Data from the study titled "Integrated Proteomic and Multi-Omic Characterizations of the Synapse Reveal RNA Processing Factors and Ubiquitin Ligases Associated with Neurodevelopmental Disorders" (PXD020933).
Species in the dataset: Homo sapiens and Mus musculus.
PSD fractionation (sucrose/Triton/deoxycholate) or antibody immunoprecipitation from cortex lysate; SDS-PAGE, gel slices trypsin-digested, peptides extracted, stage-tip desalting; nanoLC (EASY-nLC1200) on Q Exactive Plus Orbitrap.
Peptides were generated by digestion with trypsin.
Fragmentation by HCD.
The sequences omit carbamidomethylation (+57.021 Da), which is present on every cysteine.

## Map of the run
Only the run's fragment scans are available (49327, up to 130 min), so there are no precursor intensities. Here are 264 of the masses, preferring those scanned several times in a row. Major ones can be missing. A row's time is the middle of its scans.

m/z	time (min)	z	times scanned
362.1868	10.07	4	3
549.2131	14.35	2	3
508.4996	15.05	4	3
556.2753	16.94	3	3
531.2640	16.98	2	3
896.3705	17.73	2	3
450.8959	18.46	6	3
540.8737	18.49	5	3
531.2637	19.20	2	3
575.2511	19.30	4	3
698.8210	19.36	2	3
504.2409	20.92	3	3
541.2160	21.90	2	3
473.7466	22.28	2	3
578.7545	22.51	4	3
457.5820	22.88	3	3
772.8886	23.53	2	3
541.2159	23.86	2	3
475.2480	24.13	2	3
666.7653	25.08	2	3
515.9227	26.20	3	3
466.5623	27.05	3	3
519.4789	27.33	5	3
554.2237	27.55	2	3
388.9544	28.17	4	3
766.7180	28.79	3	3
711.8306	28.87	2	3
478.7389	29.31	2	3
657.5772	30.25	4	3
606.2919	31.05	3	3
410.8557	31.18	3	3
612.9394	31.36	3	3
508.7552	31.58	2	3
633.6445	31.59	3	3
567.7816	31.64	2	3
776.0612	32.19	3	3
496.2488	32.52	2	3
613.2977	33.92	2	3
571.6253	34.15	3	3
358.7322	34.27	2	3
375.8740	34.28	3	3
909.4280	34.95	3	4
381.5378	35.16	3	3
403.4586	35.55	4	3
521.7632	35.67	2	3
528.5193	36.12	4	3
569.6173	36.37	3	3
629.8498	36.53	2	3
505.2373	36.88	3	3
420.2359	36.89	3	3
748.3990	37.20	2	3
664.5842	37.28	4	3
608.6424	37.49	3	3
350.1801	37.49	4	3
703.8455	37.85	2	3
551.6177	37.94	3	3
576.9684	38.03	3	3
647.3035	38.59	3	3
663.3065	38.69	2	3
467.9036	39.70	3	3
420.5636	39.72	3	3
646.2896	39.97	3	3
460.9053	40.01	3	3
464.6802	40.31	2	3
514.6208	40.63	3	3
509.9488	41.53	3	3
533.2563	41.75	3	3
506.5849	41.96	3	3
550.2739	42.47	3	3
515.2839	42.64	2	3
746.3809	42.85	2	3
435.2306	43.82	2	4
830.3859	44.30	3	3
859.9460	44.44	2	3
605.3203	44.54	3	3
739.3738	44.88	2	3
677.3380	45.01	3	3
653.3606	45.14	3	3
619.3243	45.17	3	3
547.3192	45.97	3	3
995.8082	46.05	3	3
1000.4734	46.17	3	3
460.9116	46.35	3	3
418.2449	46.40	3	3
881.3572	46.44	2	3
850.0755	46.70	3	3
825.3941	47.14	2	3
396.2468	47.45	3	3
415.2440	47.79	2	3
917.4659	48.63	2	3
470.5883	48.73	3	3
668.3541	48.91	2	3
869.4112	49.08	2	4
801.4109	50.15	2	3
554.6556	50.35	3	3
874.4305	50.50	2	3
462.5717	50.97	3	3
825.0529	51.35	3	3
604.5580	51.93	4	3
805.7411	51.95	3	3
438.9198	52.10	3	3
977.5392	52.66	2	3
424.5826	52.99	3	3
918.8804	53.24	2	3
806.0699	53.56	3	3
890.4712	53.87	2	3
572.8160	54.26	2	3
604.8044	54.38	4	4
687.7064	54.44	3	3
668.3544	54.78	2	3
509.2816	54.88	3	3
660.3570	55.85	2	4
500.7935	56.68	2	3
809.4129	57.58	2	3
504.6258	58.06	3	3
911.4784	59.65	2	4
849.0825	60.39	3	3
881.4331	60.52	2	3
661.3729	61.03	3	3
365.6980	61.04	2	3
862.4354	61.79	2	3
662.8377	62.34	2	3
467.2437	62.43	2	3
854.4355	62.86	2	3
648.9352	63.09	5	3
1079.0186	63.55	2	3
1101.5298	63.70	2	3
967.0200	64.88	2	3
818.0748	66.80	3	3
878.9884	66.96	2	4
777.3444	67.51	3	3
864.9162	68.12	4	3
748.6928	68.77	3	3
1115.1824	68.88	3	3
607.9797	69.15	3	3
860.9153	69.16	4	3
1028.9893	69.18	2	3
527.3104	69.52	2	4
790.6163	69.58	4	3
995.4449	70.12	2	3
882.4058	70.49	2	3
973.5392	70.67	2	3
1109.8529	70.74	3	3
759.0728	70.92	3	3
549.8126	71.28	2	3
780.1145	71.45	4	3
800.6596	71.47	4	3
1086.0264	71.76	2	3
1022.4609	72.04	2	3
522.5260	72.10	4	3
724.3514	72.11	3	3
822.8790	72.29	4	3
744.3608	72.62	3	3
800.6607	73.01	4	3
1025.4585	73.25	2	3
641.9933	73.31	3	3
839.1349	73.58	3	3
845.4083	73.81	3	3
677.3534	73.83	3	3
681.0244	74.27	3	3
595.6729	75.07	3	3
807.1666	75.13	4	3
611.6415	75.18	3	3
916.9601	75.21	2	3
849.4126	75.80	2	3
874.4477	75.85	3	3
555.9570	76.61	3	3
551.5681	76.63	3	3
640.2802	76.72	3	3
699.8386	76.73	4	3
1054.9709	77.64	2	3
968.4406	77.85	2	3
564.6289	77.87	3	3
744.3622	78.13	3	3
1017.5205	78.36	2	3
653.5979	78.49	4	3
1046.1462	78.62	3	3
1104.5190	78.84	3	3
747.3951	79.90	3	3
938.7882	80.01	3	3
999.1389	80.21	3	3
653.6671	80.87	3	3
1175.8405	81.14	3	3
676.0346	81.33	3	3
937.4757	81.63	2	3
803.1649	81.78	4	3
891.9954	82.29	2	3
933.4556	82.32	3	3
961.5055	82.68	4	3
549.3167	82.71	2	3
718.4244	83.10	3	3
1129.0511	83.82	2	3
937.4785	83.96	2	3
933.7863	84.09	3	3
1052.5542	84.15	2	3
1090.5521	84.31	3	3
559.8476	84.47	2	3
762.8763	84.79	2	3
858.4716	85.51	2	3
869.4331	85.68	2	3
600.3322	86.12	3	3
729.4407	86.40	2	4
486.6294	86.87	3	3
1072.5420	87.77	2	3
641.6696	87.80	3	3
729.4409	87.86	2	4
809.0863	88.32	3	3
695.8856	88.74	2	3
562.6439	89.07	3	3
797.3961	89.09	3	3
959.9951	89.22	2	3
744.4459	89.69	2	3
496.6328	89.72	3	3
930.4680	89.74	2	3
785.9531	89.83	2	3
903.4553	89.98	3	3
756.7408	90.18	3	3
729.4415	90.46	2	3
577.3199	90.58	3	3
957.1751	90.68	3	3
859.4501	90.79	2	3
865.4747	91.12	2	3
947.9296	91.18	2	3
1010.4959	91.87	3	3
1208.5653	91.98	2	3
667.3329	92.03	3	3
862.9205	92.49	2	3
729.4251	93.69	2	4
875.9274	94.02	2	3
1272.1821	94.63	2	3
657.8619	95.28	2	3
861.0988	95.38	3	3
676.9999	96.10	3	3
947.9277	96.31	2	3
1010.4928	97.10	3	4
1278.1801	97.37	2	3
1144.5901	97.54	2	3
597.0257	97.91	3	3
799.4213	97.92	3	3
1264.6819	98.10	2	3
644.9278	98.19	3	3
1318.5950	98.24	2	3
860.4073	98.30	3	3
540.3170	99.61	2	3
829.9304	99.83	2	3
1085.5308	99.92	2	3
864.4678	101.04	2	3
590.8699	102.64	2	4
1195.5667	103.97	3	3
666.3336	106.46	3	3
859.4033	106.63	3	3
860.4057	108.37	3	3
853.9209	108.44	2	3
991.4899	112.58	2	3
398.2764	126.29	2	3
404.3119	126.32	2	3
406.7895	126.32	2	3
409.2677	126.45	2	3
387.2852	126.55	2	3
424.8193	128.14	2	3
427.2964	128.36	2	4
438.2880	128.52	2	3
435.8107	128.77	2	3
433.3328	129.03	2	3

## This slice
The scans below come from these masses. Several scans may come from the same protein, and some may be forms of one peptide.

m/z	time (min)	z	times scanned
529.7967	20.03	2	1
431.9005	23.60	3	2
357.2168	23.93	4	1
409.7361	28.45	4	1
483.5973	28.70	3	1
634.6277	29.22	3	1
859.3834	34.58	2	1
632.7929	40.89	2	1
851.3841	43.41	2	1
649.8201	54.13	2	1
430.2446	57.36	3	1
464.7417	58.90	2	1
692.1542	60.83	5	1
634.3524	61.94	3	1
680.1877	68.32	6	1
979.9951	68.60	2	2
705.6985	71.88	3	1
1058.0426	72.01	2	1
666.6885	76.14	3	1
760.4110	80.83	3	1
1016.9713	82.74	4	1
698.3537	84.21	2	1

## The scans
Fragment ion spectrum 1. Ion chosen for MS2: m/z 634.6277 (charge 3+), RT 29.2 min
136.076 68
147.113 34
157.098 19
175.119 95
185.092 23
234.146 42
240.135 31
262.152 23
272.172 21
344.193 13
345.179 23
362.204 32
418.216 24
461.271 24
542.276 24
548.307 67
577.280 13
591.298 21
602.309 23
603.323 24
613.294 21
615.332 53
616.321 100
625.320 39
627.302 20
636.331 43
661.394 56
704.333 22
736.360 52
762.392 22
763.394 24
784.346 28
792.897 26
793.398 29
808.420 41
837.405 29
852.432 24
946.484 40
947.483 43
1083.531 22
Candidate sequences:
#1 MSM(ox)KEVDEQM(ox)LSVQSK (confidence 55%)
#2 M(ox)SMKEVDEQM(ox)LSVQSK (confidence 30%)
From: Tubulin beta-4A chain (TUBB4A, P04350)
Peak annotations under the best match:
mz,ion
147.113,y1
234.146,y2
362.204,y3
461.271,y4
548.307,y5
661.394,y6
808.420,y7
344.193,y3-H2O
345.179,y3-NH3
613.294,prec-CH4SO+++

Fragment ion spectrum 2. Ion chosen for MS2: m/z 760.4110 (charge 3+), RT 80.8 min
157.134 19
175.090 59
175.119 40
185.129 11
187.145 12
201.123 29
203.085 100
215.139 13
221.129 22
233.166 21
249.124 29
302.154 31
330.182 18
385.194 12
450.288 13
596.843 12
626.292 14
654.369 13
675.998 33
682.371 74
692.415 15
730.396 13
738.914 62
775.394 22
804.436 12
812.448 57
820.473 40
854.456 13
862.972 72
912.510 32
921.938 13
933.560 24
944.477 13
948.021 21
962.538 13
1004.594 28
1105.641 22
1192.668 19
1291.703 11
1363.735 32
Candidate sequences: no confident match

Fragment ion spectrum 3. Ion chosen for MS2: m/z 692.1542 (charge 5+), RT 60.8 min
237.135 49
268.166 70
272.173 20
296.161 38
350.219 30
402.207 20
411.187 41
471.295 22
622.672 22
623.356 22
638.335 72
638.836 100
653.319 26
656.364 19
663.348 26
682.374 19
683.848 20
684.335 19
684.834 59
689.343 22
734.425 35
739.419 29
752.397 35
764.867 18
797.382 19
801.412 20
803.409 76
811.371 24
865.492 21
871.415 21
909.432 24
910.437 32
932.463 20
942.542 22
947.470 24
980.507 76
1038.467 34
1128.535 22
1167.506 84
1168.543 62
Candidate sequences:
#1 VHLVGIDIFTGKKYEDICPSTHNM(ox)DVPNIK (confidence 60%)
From: Eukaryotic translation initiation factor 5A-1 (EIF5A, P63241) (or a close relative), if the peptide is right
Peak annotations:
mz,ion
471.295,y4
684.834,y12++
237.135,b2
350.219,b3
734.425,b7

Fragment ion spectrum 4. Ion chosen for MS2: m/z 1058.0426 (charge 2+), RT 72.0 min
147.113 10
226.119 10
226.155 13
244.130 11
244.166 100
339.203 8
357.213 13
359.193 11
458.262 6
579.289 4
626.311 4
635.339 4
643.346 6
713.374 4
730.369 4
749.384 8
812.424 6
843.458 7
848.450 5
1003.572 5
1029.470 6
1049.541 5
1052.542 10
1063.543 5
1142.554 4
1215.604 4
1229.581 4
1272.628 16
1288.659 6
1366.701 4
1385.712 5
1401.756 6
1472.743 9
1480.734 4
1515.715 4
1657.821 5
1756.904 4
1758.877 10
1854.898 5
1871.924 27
Candidate sequences:
#1 DKITGQSLGYGFVNYIDPK (confidence 99%)
From: ELAV-like protein 2 (ELAVL2, Q12926) (or a close relative)
Peak annotations:
mz,ion
147.113,y1
244.166,y2
359.193,y3
635.339,y5
749.384,y6
848.450,y7
1052.542,y9
1215.604,y10
1272.628,y11
1385.712,y12
1472.743,y13
1657.821,y15
1758.877,y16
244.130,b2
357.213,b3
458.262,b4
643.346,b6
730.369,b7
843.458,b8
1063.543,b10
1366.701,b13
1480.734,b14
1756.904,b16
1871.924,b17
226.155,y2-H2O
226.119,b2-H2O
339.203,b3-H2O
626.311,b6-NH3
1854.898,b17-NH3

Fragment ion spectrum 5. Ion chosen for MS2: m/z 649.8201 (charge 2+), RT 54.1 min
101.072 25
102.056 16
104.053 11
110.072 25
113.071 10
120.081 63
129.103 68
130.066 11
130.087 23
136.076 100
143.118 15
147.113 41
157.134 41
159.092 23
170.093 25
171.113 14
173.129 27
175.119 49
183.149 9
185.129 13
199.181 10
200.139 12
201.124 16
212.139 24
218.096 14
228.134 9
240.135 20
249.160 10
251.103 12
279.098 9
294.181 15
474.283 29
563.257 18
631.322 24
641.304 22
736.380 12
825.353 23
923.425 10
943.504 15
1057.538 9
Candidate sequences:
#1 RYQDFDWLR (confidence 90%)
From: Sorting nexin-30 (SNX30, Q5VWJ9)
Peak annotations:
mz,ion
175.119,y1
474.283,y3
736.380,y5
563.257,b4
825.353,b6
641.304,prec-NH3++
101.072,imm(Q)
120.081,imm(F)
136.076,imm(Y)
159.092,imm(W)

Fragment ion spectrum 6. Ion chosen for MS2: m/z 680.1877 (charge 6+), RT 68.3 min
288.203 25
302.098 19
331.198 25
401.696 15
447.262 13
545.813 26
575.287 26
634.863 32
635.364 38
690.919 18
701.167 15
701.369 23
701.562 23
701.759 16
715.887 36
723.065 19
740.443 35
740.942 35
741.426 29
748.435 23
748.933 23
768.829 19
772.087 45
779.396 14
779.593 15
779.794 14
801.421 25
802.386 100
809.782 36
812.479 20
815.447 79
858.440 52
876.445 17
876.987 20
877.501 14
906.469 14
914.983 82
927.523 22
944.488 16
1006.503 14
Candidate sequences:
#1 AIM(ox)KDPDDHTVCHLLFANQTEKDILLRPELEELR (confidence 90%)
From: NADH-cytochrome b5 reductase 3 (CYB5R3, P00387)
Peak annotations:
mz,ion
288.203,y2
690.919,y11++
748.435,y12++
812.479,y13++
927.523,y15++
723.065,y18+++
772.087,y19+++
809.782,y20+++
575.287,b5
768.829,b13++
748.933,y12++ M+1

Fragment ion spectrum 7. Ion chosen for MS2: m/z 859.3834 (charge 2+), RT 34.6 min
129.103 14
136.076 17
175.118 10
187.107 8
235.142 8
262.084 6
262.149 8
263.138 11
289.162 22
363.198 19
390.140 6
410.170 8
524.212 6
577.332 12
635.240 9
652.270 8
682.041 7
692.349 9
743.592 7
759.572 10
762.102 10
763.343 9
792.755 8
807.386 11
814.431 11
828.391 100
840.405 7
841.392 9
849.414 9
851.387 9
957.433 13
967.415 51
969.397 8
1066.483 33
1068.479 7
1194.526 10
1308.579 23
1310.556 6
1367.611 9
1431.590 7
Candidate sequences:
#1 VYM(ox)NQVCDDTITSR (confidence 99%)
From: Armadillo repeat-containing X-linked protein 3 (ARMCX3, Q9UH62)
Peak annotations:
mz,ion
175.118,y1
262.149,y2
363.198,y3
577.332,y5
692.349,y6
807.386,y7
967.415,y8
1066.483,y9
1194.526,y10
1308.579,y11
263.138,b2
410.170,b3
524.212,b4
652.270,b5
635.240,b5-NH3
235.142,a2
262.084,internal-M(ox)N
390.140,internal-M(ox)NQ
136.076,imm(Y)

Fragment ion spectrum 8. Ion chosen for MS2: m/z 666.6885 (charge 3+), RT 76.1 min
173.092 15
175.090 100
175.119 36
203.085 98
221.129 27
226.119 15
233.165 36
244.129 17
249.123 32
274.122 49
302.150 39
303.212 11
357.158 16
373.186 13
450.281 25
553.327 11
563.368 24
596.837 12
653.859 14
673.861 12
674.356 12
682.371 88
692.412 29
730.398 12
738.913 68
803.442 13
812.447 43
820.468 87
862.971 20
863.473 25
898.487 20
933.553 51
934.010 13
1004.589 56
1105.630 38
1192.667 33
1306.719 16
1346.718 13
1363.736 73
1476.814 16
Candidate sequences:
#1 MAATFIGNSTAIQELFKR (confidence 99%)
From: Tubulin beta-4A chain (TUBB4A, P04350)
Peak annotations:
mz,ion
175.119,y1
303.212,y2
450.281,y3
563.368,y4
692.412,y5
820.468,y6
933.553,y7
1004.589,y8
1105.630,y9
553.327,y9++
1192.667,y10
596.837,y10++
1306.719,y11
653.859,y11++
1363.736,y12
682.371,y12++
1476.814,y13
738.913,y13++
812.447,y14++
862.971,y15++
898.487,y16++
934.010,y17++
203.085,b2
274.122,b3
803.442,y6-NH3
1346.718,y12-NH3
673.861,y12-NH3++
730.398,y13-NH3++
357.158,b4-H2O
175.090,a2
173.092,internal-AT
221.129,internal-TF-CO
226.119,internal-AAT-H2O
244.129,internal-AAT
249.123,internal-TF
863.473,y15++ M+1

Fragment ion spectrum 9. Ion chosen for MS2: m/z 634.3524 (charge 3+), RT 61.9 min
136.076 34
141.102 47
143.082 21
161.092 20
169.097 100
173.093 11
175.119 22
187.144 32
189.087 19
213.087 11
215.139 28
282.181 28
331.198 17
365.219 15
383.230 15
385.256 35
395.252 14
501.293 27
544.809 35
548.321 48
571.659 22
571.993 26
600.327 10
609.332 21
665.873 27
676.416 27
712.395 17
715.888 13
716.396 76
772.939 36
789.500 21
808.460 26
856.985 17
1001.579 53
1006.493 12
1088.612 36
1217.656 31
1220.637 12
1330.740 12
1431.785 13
Candidate sequences:
#1 STPAITLESPDIKYPLR (confidence 99%)
From: NADH-cytochrome b5 reductase 3 (CYB5R3, P00387)
Peak annotations:
mz,ion
175.119,y1
385.256,y3
548.321,y4
676.416,y5
789.500,y6
395.252,y6++
1001.579,y8
501.293,y8++
1088.612,y9
544.809,y9++
1217.656,y10
609.332,y10++
1330.740,y11
665.873,y11++
1431.785,y12
716.396,y12++
772.939,y13++
808.460,y14++
856.985,y15++
571.659,y15+++
189.087,b2
600.327,y10-H2O++
161.092,a2
141.102,internal-PA-CO
169.097,internal-PA
187.144,internal-IT-CO
213.087,internal-PD
215.139,internal-IT
282.181,internal-PAI
383.230,internal-TPAI
136.076,imm(Y)
571.993,y15+++ M+1

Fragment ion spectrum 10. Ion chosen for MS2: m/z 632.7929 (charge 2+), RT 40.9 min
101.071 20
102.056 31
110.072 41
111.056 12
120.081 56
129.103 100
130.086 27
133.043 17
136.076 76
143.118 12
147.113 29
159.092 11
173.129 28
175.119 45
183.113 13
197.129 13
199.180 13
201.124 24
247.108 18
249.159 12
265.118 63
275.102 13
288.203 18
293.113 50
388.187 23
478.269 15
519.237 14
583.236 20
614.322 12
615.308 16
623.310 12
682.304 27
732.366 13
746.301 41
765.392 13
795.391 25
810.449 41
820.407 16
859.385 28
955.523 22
Candidate sequences:
#1 EYILYSDSM(ox)K (confidence 99%)
From: Sorting nexin-30 (SNX30, Q5VWJ9)
Peak annotations:
mz,ion
147.113,y1
583.236,y5
746.301,y6
859.385,y7
293.113,b2
129.103,y1-H2O
130.086,y1-NH3
519.237,y5-CH4SO
682.304,y6-CH4SO
795.391,y7-CH4SO
275.102,b2-H2O
388.187,b3-H2O
102.056,a1
265.118,a2
136.076,imm(Y)

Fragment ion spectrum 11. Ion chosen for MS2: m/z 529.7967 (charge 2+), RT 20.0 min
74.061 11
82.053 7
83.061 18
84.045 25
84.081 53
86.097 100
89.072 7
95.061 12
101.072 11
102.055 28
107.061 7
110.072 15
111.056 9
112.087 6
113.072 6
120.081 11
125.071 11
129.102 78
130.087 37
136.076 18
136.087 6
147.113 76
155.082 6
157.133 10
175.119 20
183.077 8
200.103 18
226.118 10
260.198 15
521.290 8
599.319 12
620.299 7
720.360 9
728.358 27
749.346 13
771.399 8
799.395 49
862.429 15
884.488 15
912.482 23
Candidate sequences:
#1 RIEAEEAIK (confidence 99%)
From: ELAV-like protein 2 (ELAVL2, Q12926) (or a close relative)
Peak annotations:
mz,ion
147.113,y1
260.198,y2
599.319,b5
728.358,b6
799.395,b7
912.482,b8
129.102,y1-H2O
130.087,y1-NH3
771.399,a7
884.488,a8
84.045,imm(E-H2O)
84.081,imm(K-NH3)
86.097,imm(L/I)
102.055,imm(E)
112.087,imm(R-NH3)

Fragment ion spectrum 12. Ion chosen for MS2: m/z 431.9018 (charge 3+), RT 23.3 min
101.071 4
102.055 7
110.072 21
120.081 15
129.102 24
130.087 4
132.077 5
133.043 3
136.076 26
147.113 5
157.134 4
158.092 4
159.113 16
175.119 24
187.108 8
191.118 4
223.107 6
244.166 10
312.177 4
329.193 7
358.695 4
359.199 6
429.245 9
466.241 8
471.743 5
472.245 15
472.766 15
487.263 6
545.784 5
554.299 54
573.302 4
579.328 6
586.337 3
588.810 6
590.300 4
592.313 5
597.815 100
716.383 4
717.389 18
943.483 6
Candidate sequences:
#1 VSYARPSSASIR (confidence 90%)
From: ELAV-like protein 2 (ELAVL2, Q12926) (or a close relative)
Peak annotations:
mz,ion
175.119,y1
717.389,y7
359.199,y7++
472.766,y9++
554.299,y10++
597.815,y11++
187.108,b2
158.092,y1-NH3
429.245,y4-NH3
545.784,y10-NH3++
588.810,y11-H2O++
159.113,a2
136.076,imm(Y)

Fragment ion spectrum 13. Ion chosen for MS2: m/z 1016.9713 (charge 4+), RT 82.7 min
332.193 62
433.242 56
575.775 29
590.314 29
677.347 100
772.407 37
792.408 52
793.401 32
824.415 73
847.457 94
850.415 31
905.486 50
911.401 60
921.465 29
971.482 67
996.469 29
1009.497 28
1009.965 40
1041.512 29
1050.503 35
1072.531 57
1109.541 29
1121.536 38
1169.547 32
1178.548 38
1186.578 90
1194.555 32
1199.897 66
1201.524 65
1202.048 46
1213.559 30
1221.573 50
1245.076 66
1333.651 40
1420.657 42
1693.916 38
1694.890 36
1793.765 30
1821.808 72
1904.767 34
Candidate sequences:
#1 (ac)-AEPQPPSGGLTDEAALSCCSDADPSTKDFLLQQTM(ox)LR (confidence 60%)
From: Lactoylglutathione lyase (GLO1, Q04760), if the peptide is right
Peak annotations:
mz,ion
792.408,y6
905.486,y7
1693.916,y14
847.457,y14++
1041.512,y18++
1121.536,y19++
1201.524,y20++
1245.076,y21++
1199.897,y33+++
1169.547,y20-CH4SO++

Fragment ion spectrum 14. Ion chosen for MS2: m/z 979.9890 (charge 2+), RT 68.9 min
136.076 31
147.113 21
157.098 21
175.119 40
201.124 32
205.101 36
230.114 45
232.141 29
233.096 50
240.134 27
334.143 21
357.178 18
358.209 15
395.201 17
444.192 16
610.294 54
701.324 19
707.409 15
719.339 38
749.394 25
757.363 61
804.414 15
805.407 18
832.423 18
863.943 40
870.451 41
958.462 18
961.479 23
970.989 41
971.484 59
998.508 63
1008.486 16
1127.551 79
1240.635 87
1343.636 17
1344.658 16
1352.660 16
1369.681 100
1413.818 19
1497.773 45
Candidate sequences:
#1 TMTQKELEQLFSQYGR (confidence 99%)
From: ELAV-like protein 2 (ELAVL2, Q12926) (or a close relative)
Peak annotations:
mz,ion
175.119,y1
232.141,y2
395.201,y3
610.294,y5
757.363,y6
870.451,y7
998.508,y8
1127.551,y9
1240.635,y10
1369.681,y11
1497.773,y12
749.394,y12++
863.943,y14++
233.096,b2
334.143,b3
719.339,b6
832.423,b7
961.479,b8
1352.660,y11-NH3
804.414,y13-H2O++
444.192,b4-H2O
701.324,b6-H2O
205.101,a2
970.989,prec-H2O++
971.484,prec-NH3++
230.114,internal-TQ
358.209,internal-TQK
136.076,imm(Y)

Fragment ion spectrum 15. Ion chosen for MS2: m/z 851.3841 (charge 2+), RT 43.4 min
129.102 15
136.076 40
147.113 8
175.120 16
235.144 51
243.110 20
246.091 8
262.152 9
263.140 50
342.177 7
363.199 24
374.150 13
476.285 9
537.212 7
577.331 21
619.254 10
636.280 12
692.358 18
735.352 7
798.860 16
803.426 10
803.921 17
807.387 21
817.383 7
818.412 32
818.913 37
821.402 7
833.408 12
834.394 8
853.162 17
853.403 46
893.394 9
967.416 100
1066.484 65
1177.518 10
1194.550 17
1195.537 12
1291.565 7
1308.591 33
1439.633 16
Relative to scan 7, the neutral mass is about 16.00 Da lighter. Shared peaks include scan 7's y3, y5, y6, y7, y8, y9, y10 and y11. Shifted by that mass: that scan's b5 to 636.280.
Candidate sequences:
#1 VYMNQVCDDTITSR (confidence 99%)
From: Armadillo repeat-containing X-linked protein 3 (ARMCX3, Q9UH62)
Peak annotations:
mz,ion
175.120,y1
262.152,y2
363.199,y3
476.285,y4
577.331,y5
692.358,y6
807.387,y7
967.416,y8
1066.484,y9
1194.550,y10
1308.591,y11
1439.633,y12
263.140,b2
636.280,b5
735.352,b6
1177.518,y10-NH3
1291.565,y11-NH3
619.254,b5-NH3
235.144,a2
243.110,internal-NQ
246.091,internal-MN
342.177,internal-NQV
374.150,internal-MNQ
537.212,internal-YMNQ
136.076,imm(Y)

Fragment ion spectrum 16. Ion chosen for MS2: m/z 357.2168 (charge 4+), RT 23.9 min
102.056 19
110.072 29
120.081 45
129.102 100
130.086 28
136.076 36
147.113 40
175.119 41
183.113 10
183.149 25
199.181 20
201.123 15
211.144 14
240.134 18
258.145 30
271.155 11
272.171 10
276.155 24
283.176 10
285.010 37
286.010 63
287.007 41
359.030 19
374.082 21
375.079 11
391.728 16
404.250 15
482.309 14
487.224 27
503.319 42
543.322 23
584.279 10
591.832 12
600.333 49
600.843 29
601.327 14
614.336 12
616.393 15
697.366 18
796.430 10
Candidate sequences:
#1 ILNTRDPIVKEK (confidence 99%)
From: Armadillo repeat-containing X-linked protein 3 (ARMCX3, Q9UH62)
Peak annotations:
mz,ion
147.113,y1
276.155,y2
404.250,y3
503.319,y4
616.393,y5
543.322,y9++
600.333,y10++
129.102,y1-H2O
130.086,y1-NH3
258.145,y2-H2O
591.832,y10-NH3++
199.181,a2
487.224,internal-NTRD
102.056,imm(E)

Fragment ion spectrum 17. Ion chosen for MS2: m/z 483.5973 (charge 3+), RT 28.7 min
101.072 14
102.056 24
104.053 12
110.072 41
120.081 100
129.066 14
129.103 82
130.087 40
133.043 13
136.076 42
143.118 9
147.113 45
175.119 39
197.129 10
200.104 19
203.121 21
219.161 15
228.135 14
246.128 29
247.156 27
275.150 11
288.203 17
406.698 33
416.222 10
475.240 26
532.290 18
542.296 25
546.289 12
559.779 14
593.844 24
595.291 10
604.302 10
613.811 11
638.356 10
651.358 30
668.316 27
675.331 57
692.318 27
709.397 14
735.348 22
Candidate sequences:
#1 FDKRIEAEEAIK (confidence 90%)
From: ELAV-like protein 2 (ELAVL2, Q12926) (or a close relative)
Peak annotations:
mz,ion
147.113,y1
593.844,y10++
651.358,y11++
559.779,b9++
129.103,y1-H2O
130.087,y1-NH3
102.056,imm(E)
120.081,imm(F)

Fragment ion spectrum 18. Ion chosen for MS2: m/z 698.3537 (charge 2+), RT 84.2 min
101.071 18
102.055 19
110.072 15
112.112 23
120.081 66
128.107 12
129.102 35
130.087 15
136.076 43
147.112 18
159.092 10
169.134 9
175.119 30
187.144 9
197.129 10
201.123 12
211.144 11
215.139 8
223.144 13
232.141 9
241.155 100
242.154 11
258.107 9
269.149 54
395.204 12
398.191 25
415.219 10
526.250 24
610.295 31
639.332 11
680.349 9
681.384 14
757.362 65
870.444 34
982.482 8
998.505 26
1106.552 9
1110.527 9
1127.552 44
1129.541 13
Compared with scan 14, the neutral mass is about 563.27 Da lighter. Recurring here: scan 14's y1, y2, y3, y5, y6, y7, y8 and y9. Moved by the same mass: scan 14's b7 to 269.149 (b2 here).
Candidate sequences:
#1 (+26)-ELEQLFSQYGR (confidence 90%)
From: ELAV-like protein 2 (ELAVL2, Q12926) (or a close relative)
Peak annotations:
mz,ion
175.119,y1
232.141,y2
395.204,y3
610.295,y5
757.362,y6
870.444,y7
998.505,y8
1127.552,y9
269.149,b2
398.191,b3
526.250,b4
639.332,b5
1110.527,y9-NH3
241.155,a2
258.107,internal-EQ
101.071,imm(Q)
102.055,imm(E)
120.081,imm(F)
136.076,imm(Y)

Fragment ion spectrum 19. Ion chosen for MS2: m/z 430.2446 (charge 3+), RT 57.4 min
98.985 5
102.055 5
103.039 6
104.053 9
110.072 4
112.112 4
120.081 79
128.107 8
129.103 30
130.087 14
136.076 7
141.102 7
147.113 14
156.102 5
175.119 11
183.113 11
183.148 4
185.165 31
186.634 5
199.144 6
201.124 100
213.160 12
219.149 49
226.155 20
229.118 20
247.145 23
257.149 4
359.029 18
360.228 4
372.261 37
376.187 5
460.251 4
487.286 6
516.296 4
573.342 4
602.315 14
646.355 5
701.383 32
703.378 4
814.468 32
Candidate sequences:
#1 DLFVIVDDPKK (confidence 99%)
From: Sorting nexin-30 (SNX30, Q5VWJ9)
Peak annotations:
mz,ion
147.113,y1
372.261,y3
186.634,y3++
487.286,y4
602.315,y5
701.383,y6
814.468,y7
229.118,b2
376.187,b3
129.103,y1-H2O
130.087,y1-NH3
201.124,a2
185.165,internal-VI-CO
213.160,internal-VI
219.149,internal-FV-CO
226.155,internal-PK
247.145,internal-FV
360.228,internal-LFV
120.081,imm(F)

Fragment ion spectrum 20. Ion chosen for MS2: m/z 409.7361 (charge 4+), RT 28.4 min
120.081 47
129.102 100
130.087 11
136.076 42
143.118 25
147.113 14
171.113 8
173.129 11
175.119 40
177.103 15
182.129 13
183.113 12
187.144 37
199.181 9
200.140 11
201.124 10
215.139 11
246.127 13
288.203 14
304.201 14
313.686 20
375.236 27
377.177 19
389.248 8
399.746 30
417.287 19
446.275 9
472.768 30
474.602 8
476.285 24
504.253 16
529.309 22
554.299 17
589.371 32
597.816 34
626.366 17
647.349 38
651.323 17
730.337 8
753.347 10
Compared with scan 12, this peptide measures about 342.23 Da heavier. Shared peaks include scan 12's y1, y9++, y10++ and y11++.
Candidate sequences:
#1 TIKVSYARPSSASIR (confidence 99%)
From: ELAV-like protein 2 (ELAVL2, Q12926) (or a close relative)
Peak annotations:
mz,ion
175.119,y1
288.203,y2
375.236,y3
446.275,y4
472.768,y9++
554.299,y10++
597.816,y11++
647.349,y12++
474.602,y13+++
215.139,b2
187.144,a2
136.076,imm(Y)

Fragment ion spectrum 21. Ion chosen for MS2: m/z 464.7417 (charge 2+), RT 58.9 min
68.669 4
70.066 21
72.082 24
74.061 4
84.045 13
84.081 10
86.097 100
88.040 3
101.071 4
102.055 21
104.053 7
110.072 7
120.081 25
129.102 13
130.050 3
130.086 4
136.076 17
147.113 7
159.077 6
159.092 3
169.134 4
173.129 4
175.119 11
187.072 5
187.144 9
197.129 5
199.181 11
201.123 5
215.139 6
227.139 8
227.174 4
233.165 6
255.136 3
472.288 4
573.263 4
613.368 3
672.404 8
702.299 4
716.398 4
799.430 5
Candidate sequences:
#1 ELDPEGLR (confidence 50%)
From: Protein OS-9 (Os9, Q8K2C7, Mus musculus), if the peptide is right
Peak annotations:
mz,ion
175.119,y1
799.430,y7
102.055,a1
215.139,a2
70.066,imm(P)
84.045,imm(E-H2O)
86.097,imm(L/I)
88.040,imm(D)

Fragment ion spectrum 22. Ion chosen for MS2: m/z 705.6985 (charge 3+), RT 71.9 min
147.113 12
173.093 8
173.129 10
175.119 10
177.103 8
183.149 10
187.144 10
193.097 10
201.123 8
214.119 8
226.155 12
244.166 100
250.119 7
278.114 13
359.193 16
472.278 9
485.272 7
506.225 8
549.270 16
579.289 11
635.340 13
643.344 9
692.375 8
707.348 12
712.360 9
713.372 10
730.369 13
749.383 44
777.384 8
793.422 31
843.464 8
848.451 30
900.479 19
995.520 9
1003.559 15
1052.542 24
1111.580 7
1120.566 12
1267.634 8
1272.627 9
Same neutral mass as scan 4, at another charge and at about the same time. Shared peaks include that scan's y1, y2, y3, y5, y6, y7, y9 and y11.
Candidate sequences:
#1 DKITGQSLGYGFVNYIDPK (confidence 99%)
From: ELAV-like protein 2 (ELAVL2, Q12926) (or a close relative)
Peak annotations:
mz,ion
147.113,y1
244.166,y2
359.193,y3
472.278,y4
635.340,y5
749.383,y6
848.451,y7
995.520,y8
1052.542,y9
1272.627,y11
643.344,b6
730.369,b7
843.464,b8
900.479,b9
1120.566,b11
1267.634,b12
226.155,y2-H2O
712.360,b7-H2O
173.129,internal-SL-CO
201.123,internal-SL
214.119,internal-VN
250.119,internal-NY-CO
278.114,internal-NY
506.225,internal-NYID

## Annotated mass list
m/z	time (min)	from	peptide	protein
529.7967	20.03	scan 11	RIEAEEAIK	ELAVL2 (or a close relative)
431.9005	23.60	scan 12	VSYARPSSASIR	ELAVL2 (or a close relative)
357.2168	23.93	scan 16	ILNTRDPIVKEK	ARMCX3
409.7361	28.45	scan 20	TIKVSYARPSSASIR	ELAVL2 (or a close relative)
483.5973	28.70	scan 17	FDKRIEAEEAIK	ELAVL2 (or a close relative)
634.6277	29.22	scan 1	MSM(ox)KEVDEQM(ox)LSVQSK (site uncertain)	TUBB4A
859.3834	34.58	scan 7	VYM(ox)NQVCDDTITSR	ARMCX3
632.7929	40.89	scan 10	EYILYSDSM(ox)K	SNX30
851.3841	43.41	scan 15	VYMNQVCDDTITSR	ARMCX3
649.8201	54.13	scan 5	RYQDFDWLR	SNX30
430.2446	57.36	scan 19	DLFVIVDDPKK	SNX30
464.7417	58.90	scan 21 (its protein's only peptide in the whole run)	ELDPEGLR (only a guess)	Os9, if the peptide is right (rests on one peptide)
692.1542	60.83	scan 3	VHLVGIDIFTGKKYEDICPSTHNM(ox)DVPNIK (uncertain)	EIF5A (or a close relative), if the peptide is right
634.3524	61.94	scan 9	STPAITLESPDIKYPLR	CYB5R3
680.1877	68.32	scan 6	AIM(ox)KDPDDHTVCHLLFANQTEKDILLRPELEELR	CYB5R3
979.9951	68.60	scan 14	TMTQKELEQLFSQYGR	ELAVL2 (or a close relative)
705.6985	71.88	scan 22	DKITGQSLGYGFVNYIDPK	ELAVL2 (or a close relative)
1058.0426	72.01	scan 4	DKITGQSLGYGFVNYIDPK	ELAVL2 (or a close relative)
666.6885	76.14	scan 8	MAATFIGNSTAIQELFKR	TUBB4A
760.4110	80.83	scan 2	no label	-
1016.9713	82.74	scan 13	(ac)-AEPQPPSGGLTDEAALSCCSDADPSTKDFLLQQTM(ox)LR (uncertain)	GLO1, if the peptide is right
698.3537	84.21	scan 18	(+26)-ELEQLFSQYGR	ELAVL2 (or a close relative)

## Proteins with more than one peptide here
- Scans 1 and 8: 2 peptides of Tubulin beta-4A chain (TUBB4A, P04350). These scans cover residues 321-336 and 363-380 of its 444 residues.
- Scans 4, 11, 12, 14, 17, 18, 20 and 22: 7 peptides of ELAV-like protein 2 (ELAVL2, Q12926). These scans cover residues 73-91, 109-123, 135-150 and 173-184 of its 359 residues. Each could also come from a close relative.
- Scans 5, 10 and 19: 3 peptides of Sorting nexin-30 (SNX30, Q5VWJ9). These scans cover residues 90-100, 132-140 and 329-338 of its 437 residues.
- Scans 6 and 9: 2 peptides of NADH-cytochrome b5 reductase 3 (CYB5R3, P00387). These scans cover residues 30-46 and 193-226 of its 301 residues.
- Scans 7, 15 and 16: 2 peptides of Armadillo repeat-containing X-linked protein 3 (ARMCX3, Q9UH62). These scans cover residues 171-182 and 202-215 of its 379 residues.